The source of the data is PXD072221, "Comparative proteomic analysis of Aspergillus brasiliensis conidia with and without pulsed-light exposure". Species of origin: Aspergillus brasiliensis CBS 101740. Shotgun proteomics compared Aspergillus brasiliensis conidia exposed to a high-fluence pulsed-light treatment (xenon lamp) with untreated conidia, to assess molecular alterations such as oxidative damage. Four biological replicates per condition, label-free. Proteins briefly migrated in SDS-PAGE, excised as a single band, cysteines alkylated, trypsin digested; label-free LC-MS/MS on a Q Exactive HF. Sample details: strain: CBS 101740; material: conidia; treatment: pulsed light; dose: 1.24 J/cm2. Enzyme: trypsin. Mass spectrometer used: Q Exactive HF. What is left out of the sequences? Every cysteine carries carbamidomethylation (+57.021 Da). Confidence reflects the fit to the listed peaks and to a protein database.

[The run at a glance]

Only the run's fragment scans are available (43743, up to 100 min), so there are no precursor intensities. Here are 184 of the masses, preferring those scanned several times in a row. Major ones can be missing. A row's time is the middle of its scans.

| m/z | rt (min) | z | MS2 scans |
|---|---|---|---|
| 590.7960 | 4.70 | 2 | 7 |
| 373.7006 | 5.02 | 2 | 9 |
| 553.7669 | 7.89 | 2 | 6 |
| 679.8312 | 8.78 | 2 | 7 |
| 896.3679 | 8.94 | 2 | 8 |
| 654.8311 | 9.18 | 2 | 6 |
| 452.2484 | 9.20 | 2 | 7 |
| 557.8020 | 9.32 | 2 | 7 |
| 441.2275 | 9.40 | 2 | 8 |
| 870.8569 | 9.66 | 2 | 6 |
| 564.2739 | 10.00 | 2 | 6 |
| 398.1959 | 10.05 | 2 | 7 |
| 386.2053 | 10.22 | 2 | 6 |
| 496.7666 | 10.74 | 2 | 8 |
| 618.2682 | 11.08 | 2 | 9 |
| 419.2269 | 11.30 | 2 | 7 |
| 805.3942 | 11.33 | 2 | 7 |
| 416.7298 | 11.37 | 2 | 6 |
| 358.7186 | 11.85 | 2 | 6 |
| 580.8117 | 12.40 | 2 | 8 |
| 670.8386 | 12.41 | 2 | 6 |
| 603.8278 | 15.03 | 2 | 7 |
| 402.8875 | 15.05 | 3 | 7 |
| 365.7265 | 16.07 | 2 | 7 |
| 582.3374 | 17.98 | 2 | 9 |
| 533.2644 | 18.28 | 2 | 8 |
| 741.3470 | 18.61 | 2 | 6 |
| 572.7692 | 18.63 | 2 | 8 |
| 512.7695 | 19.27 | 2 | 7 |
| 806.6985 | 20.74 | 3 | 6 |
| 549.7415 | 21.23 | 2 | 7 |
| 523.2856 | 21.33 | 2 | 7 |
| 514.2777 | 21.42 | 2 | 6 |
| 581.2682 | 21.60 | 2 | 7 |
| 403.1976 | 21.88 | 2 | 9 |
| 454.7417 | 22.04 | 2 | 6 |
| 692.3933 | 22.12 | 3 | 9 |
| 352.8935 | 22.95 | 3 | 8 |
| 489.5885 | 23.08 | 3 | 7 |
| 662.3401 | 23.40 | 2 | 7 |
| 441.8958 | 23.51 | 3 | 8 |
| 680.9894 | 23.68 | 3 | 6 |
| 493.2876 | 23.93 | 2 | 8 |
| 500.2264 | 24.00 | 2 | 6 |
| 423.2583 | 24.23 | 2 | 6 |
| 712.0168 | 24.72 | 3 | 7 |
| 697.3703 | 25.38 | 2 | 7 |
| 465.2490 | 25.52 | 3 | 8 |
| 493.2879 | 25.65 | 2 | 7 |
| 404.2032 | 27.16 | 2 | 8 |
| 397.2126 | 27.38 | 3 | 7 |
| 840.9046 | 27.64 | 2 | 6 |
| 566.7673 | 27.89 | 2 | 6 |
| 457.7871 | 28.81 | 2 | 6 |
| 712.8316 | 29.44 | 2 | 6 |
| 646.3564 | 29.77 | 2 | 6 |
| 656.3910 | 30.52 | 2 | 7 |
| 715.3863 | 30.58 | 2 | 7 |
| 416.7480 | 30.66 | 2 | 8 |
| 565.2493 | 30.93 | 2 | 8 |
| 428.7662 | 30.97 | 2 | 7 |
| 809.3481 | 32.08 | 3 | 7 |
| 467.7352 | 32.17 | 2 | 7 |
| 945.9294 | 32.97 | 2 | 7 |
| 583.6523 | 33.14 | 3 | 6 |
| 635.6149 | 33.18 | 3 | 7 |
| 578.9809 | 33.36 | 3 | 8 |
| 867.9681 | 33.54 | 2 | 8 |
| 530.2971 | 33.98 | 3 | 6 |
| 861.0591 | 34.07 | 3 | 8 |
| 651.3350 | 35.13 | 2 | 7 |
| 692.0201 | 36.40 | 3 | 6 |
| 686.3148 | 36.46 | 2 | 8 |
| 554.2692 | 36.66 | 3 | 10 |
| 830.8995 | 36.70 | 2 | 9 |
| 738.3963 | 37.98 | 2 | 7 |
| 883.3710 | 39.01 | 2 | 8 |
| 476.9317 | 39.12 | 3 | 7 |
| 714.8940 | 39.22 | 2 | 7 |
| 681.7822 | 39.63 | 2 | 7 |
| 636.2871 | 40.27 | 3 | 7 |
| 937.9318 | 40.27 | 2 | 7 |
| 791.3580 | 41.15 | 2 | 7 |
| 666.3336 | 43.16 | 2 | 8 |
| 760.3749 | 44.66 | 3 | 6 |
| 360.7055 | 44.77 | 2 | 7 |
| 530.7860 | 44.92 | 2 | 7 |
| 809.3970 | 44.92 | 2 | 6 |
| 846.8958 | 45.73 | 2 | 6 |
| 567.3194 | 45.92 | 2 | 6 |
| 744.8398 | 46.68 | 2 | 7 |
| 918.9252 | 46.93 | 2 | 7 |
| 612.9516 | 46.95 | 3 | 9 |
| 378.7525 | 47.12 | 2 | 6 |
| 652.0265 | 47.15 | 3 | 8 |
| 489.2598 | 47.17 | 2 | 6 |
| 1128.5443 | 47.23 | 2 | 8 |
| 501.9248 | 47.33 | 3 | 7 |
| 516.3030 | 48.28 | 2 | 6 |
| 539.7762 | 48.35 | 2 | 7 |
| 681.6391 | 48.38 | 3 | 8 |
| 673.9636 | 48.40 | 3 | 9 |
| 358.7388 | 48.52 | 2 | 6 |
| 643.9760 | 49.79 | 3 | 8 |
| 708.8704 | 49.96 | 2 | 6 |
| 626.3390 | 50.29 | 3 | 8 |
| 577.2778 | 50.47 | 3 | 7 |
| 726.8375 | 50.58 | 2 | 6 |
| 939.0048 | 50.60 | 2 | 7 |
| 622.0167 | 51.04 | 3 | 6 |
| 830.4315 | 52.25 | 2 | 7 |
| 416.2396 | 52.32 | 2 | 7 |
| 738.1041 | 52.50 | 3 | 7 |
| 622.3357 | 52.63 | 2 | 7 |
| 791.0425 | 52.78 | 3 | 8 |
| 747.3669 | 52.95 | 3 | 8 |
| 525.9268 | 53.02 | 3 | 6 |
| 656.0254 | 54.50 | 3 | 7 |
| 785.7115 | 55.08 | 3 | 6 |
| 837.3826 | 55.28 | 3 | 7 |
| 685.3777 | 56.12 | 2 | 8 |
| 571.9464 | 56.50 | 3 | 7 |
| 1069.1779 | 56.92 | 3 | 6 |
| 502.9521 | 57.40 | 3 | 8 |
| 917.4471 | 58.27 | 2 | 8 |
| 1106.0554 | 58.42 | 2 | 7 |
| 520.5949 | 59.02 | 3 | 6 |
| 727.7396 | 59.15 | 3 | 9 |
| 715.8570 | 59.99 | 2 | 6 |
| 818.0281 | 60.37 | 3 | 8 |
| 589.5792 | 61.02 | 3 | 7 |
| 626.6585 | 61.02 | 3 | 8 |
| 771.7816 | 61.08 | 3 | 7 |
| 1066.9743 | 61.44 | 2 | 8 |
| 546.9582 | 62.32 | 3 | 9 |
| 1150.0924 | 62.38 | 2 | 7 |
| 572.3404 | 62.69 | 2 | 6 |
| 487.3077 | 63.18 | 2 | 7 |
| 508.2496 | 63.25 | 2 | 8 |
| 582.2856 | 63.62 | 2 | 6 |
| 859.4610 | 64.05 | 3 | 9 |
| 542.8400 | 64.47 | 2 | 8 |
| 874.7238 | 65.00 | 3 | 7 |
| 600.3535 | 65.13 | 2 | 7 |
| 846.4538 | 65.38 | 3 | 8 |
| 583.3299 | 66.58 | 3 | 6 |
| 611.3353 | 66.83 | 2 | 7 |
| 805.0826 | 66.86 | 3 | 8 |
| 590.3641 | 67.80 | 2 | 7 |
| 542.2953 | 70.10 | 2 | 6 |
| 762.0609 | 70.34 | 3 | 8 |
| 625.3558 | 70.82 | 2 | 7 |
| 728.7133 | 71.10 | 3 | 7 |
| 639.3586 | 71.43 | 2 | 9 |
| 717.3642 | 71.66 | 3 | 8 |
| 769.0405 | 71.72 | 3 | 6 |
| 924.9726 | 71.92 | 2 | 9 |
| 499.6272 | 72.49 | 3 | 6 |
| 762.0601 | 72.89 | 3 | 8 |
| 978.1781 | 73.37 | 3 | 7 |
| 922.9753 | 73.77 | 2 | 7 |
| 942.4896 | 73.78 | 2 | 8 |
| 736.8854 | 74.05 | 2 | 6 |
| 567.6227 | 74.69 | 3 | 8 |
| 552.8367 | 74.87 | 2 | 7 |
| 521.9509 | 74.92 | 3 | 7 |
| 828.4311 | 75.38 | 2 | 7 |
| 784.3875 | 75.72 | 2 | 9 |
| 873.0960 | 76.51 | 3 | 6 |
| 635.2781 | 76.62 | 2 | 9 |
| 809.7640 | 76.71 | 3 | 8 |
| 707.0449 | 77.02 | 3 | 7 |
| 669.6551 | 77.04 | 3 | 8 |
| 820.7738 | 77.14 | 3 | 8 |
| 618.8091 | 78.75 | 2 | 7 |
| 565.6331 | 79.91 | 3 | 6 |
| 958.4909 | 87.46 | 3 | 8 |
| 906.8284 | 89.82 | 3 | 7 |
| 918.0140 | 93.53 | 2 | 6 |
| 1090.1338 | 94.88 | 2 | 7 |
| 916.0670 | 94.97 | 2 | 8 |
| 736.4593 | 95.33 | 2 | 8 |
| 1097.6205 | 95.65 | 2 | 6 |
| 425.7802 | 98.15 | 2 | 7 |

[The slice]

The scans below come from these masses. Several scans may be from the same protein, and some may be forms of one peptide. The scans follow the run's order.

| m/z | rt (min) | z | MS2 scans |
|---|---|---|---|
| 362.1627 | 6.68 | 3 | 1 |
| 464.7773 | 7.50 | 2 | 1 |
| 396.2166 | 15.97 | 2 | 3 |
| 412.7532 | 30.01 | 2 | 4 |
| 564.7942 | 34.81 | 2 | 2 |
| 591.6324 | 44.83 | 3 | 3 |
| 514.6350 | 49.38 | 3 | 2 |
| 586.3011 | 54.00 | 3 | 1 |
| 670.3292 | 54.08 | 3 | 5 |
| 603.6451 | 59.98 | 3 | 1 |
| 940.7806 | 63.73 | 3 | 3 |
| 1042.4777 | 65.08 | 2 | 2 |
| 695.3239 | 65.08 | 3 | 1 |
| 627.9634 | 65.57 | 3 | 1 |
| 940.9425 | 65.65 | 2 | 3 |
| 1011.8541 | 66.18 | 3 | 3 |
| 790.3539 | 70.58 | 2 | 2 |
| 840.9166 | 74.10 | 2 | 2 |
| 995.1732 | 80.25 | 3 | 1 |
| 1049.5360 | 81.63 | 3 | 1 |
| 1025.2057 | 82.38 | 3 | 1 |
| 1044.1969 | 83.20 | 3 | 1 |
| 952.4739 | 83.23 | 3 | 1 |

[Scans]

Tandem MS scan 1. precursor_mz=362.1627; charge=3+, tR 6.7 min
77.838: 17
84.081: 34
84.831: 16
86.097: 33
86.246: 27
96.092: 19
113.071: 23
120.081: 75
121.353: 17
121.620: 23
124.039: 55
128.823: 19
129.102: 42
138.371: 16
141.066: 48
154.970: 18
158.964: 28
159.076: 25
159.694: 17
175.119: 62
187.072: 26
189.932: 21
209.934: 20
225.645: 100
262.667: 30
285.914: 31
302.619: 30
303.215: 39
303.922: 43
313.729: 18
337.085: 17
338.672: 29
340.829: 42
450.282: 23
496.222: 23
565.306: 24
First choice: GM(ox)GEEDFKR
P(correct): 95%
Peak identities:
- 84.081: Imm-K-NH3
- 120.081: Imm-F
- 141.066: b2-CH4SO
- 175.119: y1
- 225.645: y3^2+
- 303.215: y2
- 338.672: y5-H2O^2+
- 340.829: prec-CH4SO^3+
- 450.282: y3
- 565.306: y4

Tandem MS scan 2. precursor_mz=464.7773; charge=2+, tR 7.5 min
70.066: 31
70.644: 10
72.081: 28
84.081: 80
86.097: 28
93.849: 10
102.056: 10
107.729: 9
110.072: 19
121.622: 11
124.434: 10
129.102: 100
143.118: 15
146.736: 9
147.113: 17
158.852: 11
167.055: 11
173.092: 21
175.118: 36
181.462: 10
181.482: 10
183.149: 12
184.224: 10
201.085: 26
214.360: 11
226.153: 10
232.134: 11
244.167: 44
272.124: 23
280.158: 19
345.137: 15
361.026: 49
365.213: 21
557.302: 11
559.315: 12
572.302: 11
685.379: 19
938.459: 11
First choice: KVQSELPK
P(correct): 90%
Peak identities:
- 70.066: Imm-P
- 72.081: Imm-V
- 84.081: Imm-K-NH3
- 86.097: Imm-L/I
- 102.056: Imm-E
- 129.102: y1-H2O
- 147.113: y1
- 226.153: y2-H2O
- 244.167: y2
- 345.137: int. QSE
- 572.302: b5
- 685.379: b6

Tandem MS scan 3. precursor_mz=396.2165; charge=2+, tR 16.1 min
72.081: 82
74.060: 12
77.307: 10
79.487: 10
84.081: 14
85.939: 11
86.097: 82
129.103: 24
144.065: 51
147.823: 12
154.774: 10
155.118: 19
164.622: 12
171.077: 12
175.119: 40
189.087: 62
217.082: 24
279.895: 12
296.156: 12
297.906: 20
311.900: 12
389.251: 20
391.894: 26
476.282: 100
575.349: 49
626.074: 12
First choice: DTVSTLR
P(correct): 70%
Other candidates: none of these - 30%
Peak identities:
- 72.081: Imm-V
- 74.060: Imm-T
- 86.097: Imm-L/I
- 175.119: y1
- 189.087: a2
- 217.082: b2
- 389.251: y3
- 476.282: y4
- 575.349: y5

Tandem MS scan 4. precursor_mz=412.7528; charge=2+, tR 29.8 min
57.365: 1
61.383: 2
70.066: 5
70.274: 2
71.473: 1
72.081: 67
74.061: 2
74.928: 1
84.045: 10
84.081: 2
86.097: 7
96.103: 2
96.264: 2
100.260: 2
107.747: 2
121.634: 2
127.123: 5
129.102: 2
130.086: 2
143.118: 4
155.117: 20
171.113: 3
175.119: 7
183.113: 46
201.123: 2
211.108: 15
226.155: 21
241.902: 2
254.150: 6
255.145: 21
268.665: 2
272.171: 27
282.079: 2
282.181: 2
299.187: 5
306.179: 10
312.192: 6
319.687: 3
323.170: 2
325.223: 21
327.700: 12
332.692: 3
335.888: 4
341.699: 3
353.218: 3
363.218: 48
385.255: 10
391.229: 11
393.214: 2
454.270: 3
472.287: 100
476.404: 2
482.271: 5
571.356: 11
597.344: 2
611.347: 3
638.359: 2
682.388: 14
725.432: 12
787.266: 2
First choice: no peptide assigned

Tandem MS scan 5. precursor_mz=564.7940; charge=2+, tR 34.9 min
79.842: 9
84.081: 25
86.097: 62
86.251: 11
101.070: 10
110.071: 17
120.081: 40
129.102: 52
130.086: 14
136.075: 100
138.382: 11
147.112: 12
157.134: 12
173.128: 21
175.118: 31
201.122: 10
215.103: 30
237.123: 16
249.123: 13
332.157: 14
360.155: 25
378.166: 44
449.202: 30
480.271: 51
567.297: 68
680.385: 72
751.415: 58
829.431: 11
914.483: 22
First choice: (ac)-ATYALSPAHR
P(correct): 99%
Peak identities:
- 86.097: Imm-L/I
- 110.071: Imm-H
- 136.075: Imm-Y
- 173.128: int. LS-CO
- 175.118: y1
- 201.122: int. LS
- 215.103: b2
- 360.155: b3-H2O
- 378.166: b3
- 449.202: b4
- 480.271: y4
- 567.297: y5
- 680.385: y6
- 751.415: y7
- 914.483: y8

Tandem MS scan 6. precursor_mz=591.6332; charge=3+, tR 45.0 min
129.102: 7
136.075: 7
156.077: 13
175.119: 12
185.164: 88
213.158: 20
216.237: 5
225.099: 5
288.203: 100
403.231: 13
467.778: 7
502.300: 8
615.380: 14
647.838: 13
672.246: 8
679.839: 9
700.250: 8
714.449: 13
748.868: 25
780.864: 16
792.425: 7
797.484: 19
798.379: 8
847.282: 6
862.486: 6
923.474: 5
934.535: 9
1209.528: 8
First choice: LVSDGTDSHM(ox)VLVDLR
P(correct): 99%
Peak identities:
- 175.119: y1
- 185.164: a2
- 213.158: b2
- 225.099: int. SH
- 288.203: y2
- 403.231: y3
- 502.300: y4
- 615.380: y5
- 647.838: y12-CH4SO^2+
- 679.839: y12^2+
- 714.449: y6
- 748.868: y14-CH4SO^2+
- 780.864: y14^2+
- 797.484: y7-CH4SO

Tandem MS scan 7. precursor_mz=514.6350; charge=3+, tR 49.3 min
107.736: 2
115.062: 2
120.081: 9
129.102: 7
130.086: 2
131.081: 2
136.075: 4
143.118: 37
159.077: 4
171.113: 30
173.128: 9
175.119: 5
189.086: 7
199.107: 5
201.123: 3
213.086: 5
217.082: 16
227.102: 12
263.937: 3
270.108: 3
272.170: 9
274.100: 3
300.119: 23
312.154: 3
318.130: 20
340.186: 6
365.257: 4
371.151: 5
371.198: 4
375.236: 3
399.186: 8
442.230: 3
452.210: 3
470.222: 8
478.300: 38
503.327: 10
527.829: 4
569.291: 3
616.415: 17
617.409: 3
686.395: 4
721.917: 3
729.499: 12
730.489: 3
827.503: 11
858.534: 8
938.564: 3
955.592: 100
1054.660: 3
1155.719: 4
First choice: VASETVPEILSLRK
P(correct): 99%
Peak identities:
- 129.102: y1-H2O
- 130.086: y1-NH3
- 131.081: int. AS-CO
- 143.118: a2
- 159.077: int. AS
- 171.113: b2
- 173.128: int. TV-CO
- 189.086: int. SE-CO
- 199.107: int. PE-CO
- 201.123: int. TV
- 217.082: int. SE
- 227.102: int. PE
- 300.119: int. SET-H2O
- 318.130: int. SET
- 340.186: int. PEI
- 365.257: y6^2+
- 470.222: b5-H2O
- 478.300: y8^2+
- 503.327: y4
- 527.829: y9^2+
- 569.291: b6-H2O
- 616.415: y5
- 686.395: y12^2+
- 721.917: y13^2+
- 729.499: y6
- 858.534: y7
- 938.564: y8-NH3
- 955.592: y8
- 1054.660: y9
- 1155.719: y10

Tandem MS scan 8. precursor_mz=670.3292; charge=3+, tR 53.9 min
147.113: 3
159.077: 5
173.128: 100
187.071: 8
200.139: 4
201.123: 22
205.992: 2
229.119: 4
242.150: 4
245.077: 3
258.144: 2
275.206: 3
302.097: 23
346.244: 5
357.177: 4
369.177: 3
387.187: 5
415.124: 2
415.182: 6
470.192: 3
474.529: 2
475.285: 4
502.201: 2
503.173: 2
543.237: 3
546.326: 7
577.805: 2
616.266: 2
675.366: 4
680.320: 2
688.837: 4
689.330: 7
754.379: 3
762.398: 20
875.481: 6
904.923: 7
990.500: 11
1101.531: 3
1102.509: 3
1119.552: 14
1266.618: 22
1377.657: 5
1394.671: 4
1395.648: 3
First choice: SLGEDLQFEDISEAEAKK
P(correct): 99%
Peak identities:
- 147.113: y1
- 159.077: int. GE-CO
- 173.128: a2
- 187.071: int. GE
- 200.139: int. AK
- 201.123: b2
- 229.119: int. DL
- 242.150: int. LQ
- 245.077: int. ED
- 258.144: b3
- 275.206: y2
- 302.097: int. GED
- 346.244: y3
- 357.177: int. DLQ
- 369.177: b4-H2O
- 387.187: b4
- 415.182: int. LGED
- 475.285: y4
- 546.326: y5
- 675.366: y6
- 688.837: y12-H2O^2+
- 689.330: y12-NH3^2+
- 754.379: y13^2+
- 762.398: y7
- 875.481: y8
- 904.923: y16^2+
- 990.500: y9
- 1101.531: y10-H2O
- 1102.509: y10-NH3
- 1119.552: y10
- 1266.618: y11
- 1377.657: y12-NH3
- 1394.671: y12

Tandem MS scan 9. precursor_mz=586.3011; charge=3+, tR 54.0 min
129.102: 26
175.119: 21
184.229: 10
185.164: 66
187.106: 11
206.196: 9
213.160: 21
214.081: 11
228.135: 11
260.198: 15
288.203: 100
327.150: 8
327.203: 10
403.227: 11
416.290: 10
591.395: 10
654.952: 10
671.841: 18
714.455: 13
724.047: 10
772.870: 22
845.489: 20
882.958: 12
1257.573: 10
Relative to scan 6, the neutral mass is about 16.00 Da lighter. The peaks in common include that scan's b2, y1, y2, y3 and y6. Moved by the same mass, divided by the ion's charge: scan 6's y12^2+ to 671.841, y14^2+ to 772.870.
First choice: LVSDGTDSHMVLVDLR
P(correct): 90%
Peak identities:
- 175.119: y1
- 185.164: a2
- 187.106: int. VS
- 213.160: b2
- 288.203: y2
- 403.227: y3
- 671.841: y12^2+
- 714.455: y6
- 772.870: y14^2+
- 845.489: y7

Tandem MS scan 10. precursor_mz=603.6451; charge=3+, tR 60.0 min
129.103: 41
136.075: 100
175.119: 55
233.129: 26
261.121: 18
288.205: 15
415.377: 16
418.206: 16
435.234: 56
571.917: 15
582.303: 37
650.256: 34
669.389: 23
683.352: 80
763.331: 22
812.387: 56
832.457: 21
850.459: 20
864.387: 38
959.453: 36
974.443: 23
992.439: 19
First choice: KISAVSTYFETFPYR
P(correct): 90%
Peak identities:
- 136.075: Imm-Y
- 175.119: y1
- 233.129: int. PY-CO
- 261.121: int. PY
- 418.206: y3-NH3
- 435.234: y3
- 582.303: y4
- 669.389: b7-H2O
- 683.352: y5
- 812.387: y6
- 832.457: b8-H2O
- 850.459: b8
- 959.453: y7

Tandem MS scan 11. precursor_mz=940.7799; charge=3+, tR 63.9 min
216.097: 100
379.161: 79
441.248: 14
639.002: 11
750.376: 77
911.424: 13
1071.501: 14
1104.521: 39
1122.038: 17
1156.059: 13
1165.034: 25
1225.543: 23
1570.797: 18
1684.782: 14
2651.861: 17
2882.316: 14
First choice: TNYISTTAFHDITGGHPQEPPDFFK
P(correct): 90%
Peak identities:
- 216.097: b2
- 379.161: b3
- 441.248: y3
- 750.376: y6
- 911.424: y16^2+
- 1104.521: y9
- 1156.059: y21-H2O^2+
- 1165.034: y21^2+
- 1684.782: y15

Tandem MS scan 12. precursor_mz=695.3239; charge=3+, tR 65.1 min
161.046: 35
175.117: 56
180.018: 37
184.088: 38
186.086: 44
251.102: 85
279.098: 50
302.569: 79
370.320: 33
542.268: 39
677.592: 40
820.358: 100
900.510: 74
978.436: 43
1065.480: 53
First choice: ANISNVCFLSSAGCDLAER
P(correct): 90%
Peak identities:
- 175.117: y1
- 186.086: b2
- 820.358: y7
- 978.436: y9
- 1065.480: y10

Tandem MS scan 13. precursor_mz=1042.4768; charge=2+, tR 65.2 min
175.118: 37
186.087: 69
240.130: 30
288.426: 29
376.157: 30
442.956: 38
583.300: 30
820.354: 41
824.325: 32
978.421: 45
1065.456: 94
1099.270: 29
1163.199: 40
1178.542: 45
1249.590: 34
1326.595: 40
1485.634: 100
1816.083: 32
The same neutral mass as scan 12, in a different charge state and at about the same time. Recurring here: that scan's b2, y1, y7, y9 and y10.
First choice: ANISNVCFLSSAGCDLAER
P(correct): 90%
Peak identities:
- 175.118: y1
- 186.087: b2
- 820.354: y7
- 978.421: y9
- 1065.456: y10
- 1178.542: y11
- 1485.634: y13

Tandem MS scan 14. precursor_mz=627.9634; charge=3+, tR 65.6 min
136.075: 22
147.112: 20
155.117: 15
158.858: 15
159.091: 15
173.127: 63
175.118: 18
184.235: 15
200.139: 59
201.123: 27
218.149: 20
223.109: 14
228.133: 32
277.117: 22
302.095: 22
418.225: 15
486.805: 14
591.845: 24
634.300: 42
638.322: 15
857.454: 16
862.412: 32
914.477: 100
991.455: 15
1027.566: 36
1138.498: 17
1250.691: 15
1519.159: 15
First choice: SLGEDLQFEDISEAEAK via the M+1 peak
P(correct): 90%
Peak identities:
- 147.112: y1
- 173.127: a2
- 200.139: y2-H2O
- 201.123: b2
- 218.149: y2
- 302.095: int. GED
- 418.225: y4
- 634.300: y6
- 862.412: y8
- 991.455: y9

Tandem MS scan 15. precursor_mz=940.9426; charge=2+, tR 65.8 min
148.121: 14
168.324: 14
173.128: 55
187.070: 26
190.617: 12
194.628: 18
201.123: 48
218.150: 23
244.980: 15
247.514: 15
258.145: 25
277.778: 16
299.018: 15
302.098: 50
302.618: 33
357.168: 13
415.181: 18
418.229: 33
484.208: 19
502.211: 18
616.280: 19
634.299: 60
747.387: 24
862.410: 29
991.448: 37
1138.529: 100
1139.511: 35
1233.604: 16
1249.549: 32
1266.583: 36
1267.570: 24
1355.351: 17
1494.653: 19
Relative to scan 8, the neutral mass is about 128.10 Da lighter. Recurring here: that scan's b2 and b3. Shifted by that mass: that scan's y3 to 218.150 (y2 here), y5 to 418.229 (y4 here), y7 to 634.299 (y6 here), y8 to 747.387 (y7 here), y9 to 862.410 (y8 here).
First choice: SLGEDLQFEDISEAEAK
P(correct): 99%
Peak identities:
- 173.128: a2
- 187.070: int. GE
- 201.123: b2
- 218.150: y2
- 258.145: b3
- 302.098: int. GED
- 415.181: int. LGED
- 418.229: y4
- 484.208: b5-H2O
- 502.211: b5
- 634.299: y6
- 747.387: y7
- 862.410: y8
- 991.448: y9
- 1138.529: y10
- 1249.549: y11-NH3
- 1266.583: y11

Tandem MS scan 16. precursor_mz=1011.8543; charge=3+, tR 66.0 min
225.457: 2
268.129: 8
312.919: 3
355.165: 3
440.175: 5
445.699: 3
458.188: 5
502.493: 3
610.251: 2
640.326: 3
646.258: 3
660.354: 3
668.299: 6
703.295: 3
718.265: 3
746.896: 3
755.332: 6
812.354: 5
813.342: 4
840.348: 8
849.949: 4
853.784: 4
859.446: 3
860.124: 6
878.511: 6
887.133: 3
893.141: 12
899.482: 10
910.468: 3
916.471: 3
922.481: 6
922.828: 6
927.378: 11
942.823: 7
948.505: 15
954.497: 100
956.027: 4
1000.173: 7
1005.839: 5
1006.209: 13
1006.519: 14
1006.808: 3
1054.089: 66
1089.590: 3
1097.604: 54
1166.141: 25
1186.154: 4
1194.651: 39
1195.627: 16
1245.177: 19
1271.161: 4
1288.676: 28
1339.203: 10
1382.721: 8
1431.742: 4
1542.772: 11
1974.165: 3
First choice: GDPSTSTGHSPVIVRPGFYAENILLYSR
P(correct): 90%
Peak identities:
- 440.175: b5-H2O
- 458.188: b5
- 646.258: b7
- 703.295: b8
- 812.354: a9
- 840.348: b9
- 849.949: y14^2+
- 878.511: y7
- 899.482: y15^2+
- 927.378: b10
- 954.497: y26^3+
- 956.027: y16^2+
- 1005.839: prec-H2O^3+
- 1054.089: y18^2+
- 1097.604: y19^2+
- 1166.141: y20^2+
- 1186.154: y21-NH3^2+
- 1194.651: y21^2+
- 1245.177: y22^2+
- 1288.676: y23^2+
- 1339.203: y24^2+
- 1382.721: y25^2+
- 1542.772: y13

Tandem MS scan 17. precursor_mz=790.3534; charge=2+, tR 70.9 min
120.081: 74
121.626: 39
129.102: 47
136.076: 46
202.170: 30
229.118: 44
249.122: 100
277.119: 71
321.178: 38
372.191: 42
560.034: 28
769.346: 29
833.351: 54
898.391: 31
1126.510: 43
First choice: EFIDLEAM(ox)FM(ox)SSK
P(correct): 90%
Peak identities:
- 120.081: Imm-F
- 129.102: y1-H2O
- 229.118: int. ID
- 249.122: a2
- 277.119: b2
- 321.178: y3
- 372.191: b3-H2O
- 833.351: y7
- 898.391: y8-CH4SO
- 1126.510: y10-CH4SO

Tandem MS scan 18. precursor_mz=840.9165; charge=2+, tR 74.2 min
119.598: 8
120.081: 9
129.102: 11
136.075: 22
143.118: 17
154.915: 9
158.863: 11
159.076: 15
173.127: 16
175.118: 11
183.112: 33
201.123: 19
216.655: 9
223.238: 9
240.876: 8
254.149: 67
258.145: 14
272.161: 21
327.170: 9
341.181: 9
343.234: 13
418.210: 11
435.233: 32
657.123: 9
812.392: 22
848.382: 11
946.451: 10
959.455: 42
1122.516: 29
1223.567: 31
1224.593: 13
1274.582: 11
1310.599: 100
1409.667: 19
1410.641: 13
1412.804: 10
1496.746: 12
Relative to scan 10, this peptide measures about 128.10 Da lighter. Shared peaks include that scan's y1, y3, y6 and y7.
First choice: ISAVSTYFETFPYR
P(correct): 99%
Peak identities:
- 120.081: Imm-F
- 136.075: Imm-Y
- 159.076: int. SA
- 173.127: a2
- 175.118: y1
- 183.112: b2-H2O
- 201.123: b2
- 254.149: b3-H2O
- 258.145: int. SAV
- 272.161: b3
- 418.210: y3-NH3
- 435.233: y3
- 812.392: y6
- 959.455: y7
- 1122.516: y8
- 1223.567: y9
- 1310.599: y10
- 1409.667: y11

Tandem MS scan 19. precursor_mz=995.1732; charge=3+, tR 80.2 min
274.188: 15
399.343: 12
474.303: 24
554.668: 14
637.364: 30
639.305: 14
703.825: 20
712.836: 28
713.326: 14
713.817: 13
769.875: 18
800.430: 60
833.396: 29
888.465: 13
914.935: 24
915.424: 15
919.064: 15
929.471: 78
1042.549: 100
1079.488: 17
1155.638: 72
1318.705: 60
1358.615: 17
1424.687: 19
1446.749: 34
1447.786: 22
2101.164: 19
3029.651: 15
First choice: KVLHAQAESDESEIQYLLEYYSLVR
P(correct): 90%
Peak identities:
- 274.188: y2
- 474.303: y4
- 637.364: y5
- 639.305: b12-H2O^2+
- 703.825: b13-H2O^2+
- 712.836: b13^2+
- 800.430: y6
- 833.396: b15^2+
- 888.465: y14^2+
- 914.935: b16^2+
- 929.471: y7
- 1042.549: y8
- 1155.638: y9
- 1318.705: y10
- 1424.687: b13
- 1446.749: y11

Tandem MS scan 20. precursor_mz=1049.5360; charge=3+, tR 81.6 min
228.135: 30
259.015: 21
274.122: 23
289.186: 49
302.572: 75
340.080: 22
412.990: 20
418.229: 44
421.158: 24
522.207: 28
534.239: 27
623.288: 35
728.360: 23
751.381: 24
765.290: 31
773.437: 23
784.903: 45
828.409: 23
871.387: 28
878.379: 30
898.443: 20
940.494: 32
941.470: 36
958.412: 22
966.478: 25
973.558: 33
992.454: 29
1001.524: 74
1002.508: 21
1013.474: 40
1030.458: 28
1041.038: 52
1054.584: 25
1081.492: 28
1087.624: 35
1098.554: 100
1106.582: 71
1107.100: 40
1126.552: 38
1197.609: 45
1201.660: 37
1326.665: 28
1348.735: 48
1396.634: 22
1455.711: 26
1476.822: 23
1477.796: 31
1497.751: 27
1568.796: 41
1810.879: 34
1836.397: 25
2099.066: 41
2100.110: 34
First choice: GIGADTM(ox)CLIPPANQDKFDITVELIEAAK
P(correct): 90%
Peak identities:
- 228.135: b3
- 289.186: y3
- 418.229: y4
- 421.158: int. M(ox)CL
- 534.239: int. M(ox)CLI
- 773.437: y7
- 973.558: y9
- 1001.524: y18^2+
- 1030.458: b10-H2O
- 1041.038: y19-H2O^2+
- 1106.582: y20^2+
- 1201.660: y11
- 1348.735: y12
- 1476.822: y13
- 2099.066: y19

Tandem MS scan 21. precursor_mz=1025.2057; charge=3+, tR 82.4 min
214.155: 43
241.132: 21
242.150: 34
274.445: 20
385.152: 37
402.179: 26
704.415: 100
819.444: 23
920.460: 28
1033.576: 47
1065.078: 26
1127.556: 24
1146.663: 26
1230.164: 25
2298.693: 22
First choice: QLCITSADGHTGFLIAELILTDPNFAKK
P(correct): 60%
Other candidates: none of these - 40%
Peak identities:
- 214.155: a2
- 242.150: b2
- 402.179: b3
- 704.415: y6
- 819.444: y7
- 1033.576: y9
- 1146.663: y10

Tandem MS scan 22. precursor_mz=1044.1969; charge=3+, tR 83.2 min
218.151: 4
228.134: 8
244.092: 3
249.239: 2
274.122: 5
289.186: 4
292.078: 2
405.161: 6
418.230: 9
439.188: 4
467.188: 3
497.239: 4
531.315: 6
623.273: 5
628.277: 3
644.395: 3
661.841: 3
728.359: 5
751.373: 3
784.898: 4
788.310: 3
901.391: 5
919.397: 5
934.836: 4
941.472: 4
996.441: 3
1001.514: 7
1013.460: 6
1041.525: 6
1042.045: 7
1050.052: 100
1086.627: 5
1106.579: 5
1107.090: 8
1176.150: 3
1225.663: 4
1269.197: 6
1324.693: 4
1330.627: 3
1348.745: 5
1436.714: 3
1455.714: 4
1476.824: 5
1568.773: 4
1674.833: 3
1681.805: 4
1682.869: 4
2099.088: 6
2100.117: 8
Against scan 20, this peptide measures about 16.02 Da lighter. The peaks in common include that scan's b3, y3, y4, y12, y13, y18^2+, y19 and y20^2+.
First choice: GIGADTMCLIPPANQDKFDITVELIEAAK
P(correct): 90%
Peak identities:
- 218.151: y2
- 228.134: b3
- 244.092: int. QD
- 274.122: int. CL
- 289.186: y3
- 292.078: int. MC
- 405.161: int. MCL
- 418.230: y4
- 497.239: b6-H2O
- 531.315: y5
- 623.273: int. PPANQD
- 628.277: b7-H2O
- 644.395: y6
- 788.310: b8-H2O
- 901.391: b9-H2O
- 919.397: b9
- 1001.514: y18^2+
- 1041.525: y19-NH3^2+
- 1050.052: y19^2+
- 1086.627: y10
- 1106.579: y20^2+
- 1107.090: y20^2+ isotope
- 1348.745: y12
- 1476.824: y13
- 2099.088: y19

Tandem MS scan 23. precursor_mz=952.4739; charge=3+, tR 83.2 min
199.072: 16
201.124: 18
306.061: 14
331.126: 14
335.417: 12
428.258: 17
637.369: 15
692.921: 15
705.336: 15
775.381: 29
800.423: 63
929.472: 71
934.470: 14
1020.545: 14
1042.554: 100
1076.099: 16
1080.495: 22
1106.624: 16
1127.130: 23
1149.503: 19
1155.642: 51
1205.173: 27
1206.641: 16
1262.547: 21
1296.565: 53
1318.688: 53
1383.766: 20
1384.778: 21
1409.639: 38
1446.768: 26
Relative to scan 19, the neutral mass is about 128.10 Da lighter. Shared peaks include scan 19's y5, y6, y7, y8, y9, y10 and y11. Shifted by that mass: scan 19's b13 to 1296.565 (b12 here).
First choice: VLHAQAESDESEIQYLLEYYSLVR
P(correct): 90%
Peak identities:
- 201.124: int. SL
- 637.369: y5
- 705.336: b13^2+
- 800.423: y6
- 929.472: y7
- 1042.554: y8
- 1080.495: b10
- 1149.503: b11-H2O
- 1155.642: y9
- 1296.565: b12
- 1318.688: y10
- 1409.639: b13
- 1446.768: y11

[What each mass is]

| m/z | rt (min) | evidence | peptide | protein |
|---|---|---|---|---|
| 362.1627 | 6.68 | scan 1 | GM(ox)GEEDFKR | Serine hydroxymethyltransferase (A0A1L9UK25) |
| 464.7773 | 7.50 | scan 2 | KVQSELPK | Serine hydroxymethyltransferase (A0A1L9UK25) |
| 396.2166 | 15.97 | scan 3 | DTVSTLR (uncertain) | NmrA-like domain-containing protein (A0A1L9UF33), if the peptide is right |
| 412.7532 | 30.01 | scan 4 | unassigned | - |
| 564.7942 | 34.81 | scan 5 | (ac)-ATYALSPAHR | Serine hydroxymethyltransferase (A0A1L9UK25) |
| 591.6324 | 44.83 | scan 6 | LVSDGTDSHM(ox)VLVDLR | Serine hydroxymethyltransferase (A0A1L9UK25) |
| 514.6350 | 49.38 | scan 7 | VASETVPEILSLRK | Serine hydroxymethyltransferase (A0A1L9UK25) |
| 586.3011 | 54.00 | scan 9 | LVSDGTDSHMVLVDLR | Serine hydroxymethyltransferase (A0A1L9UK25) |
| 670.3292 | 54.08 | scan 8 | SLGEDLQFEDISEAEAKK | NmrA-like domain-containing protein (A0A1L9UF33) |
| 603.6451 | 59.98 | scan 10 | KISAVSTYFETFPYR | Serine hydroxymethyltransferase (A0A1L9UK25) |
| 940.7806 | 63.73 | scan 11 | TNYISTTAFHDITGGHPQEPPDFFK | NmrA-like domain-containing protein (A0A1L9UF33) |
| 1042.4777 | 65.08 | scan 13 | ANISNVCFLSSAGCDLAER | NmrA-like domain-containing protein (A0A1L9UF33) |
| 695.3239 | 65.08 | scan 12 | ANISNVCFLSSAGCDLAER | NmrA-like domain-containing protein (A0A1L9UF33) |
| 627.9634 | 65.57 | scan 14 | SLGEDLQFEDISEAEAK via the M+1 peak | NmrA-like domain-containing protein (A0A1L9UF33) |
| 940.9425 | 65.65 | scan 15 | SLGEDLQFEDISEAEAK | NmrA-like domain-containing protein (A0A1L9UF33) |
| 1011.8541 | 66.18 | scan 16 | GDPSTSTGHSPVIVRPGFYAENILLYSR | NmrA-like domain-containing protein (A0A1L9UF33) |
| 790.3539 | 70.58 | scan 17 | EFIDLEAM(ox)FM(ox)SSK | NmrA-like domain-containing protein (A0A1L9UF33) |
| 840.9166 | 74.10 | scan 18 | ISAVSTYFETFPYR | Serine hydroxymethyltransferase (A0A1L9UK25) |
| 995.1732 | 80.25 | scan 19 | KVLHAQAESDESEIQYLLEYYSLVR | NmrA-like domain-containing protein (A0A1L9UF33) |
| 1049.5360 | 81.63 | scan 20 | GIGADTM(ox)CLIPPANQDKFDITVELIEAAK | NmrA-like domain-containing protein (A0A1L9UF33) |
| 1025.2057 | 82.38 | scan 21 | QLCITSADGHTGFLIAELILTDPNFAKK (uncertain) | NmrA-like domain-containing protein (A0A1L9UF33), if the peptide is right |
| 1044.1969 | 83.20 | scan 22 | GIGADTMCLIPPANQDKFDITVELIEAAK | NmrA-like domain-containing protein (A0A1L9UF33) |
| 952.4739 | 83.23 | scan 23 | VLHAQAESDESEIQYLLEYYSLVR | NmrA-like domain-containing protein (A0A1L9UF33) |

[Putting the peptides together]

- Scans 1, 2, 5, 6, 7, 9, 10 and 18: 7 peptides of Serine hydroxymethyltransferase (ASPBRDRAFT_43425, A0A1L9UK25). These scans cover residues 2-11, 151-165, 341-356, 404-412, 426-433 and 445-458 of its 471 residues.
- Scans 8, 11, 12, 13, 14, 15, 16, 17, 19, 20, 22 and 23: 9 peptides of NmrA-like domain-containing protein (ASPBRDRAFT_208055, A0A1L9UF33). These scans cover residues 74-102, 104-122, 130-170, 241-282 and 286-310 of its 327 residues. Scans 3 and 21 may belong here too.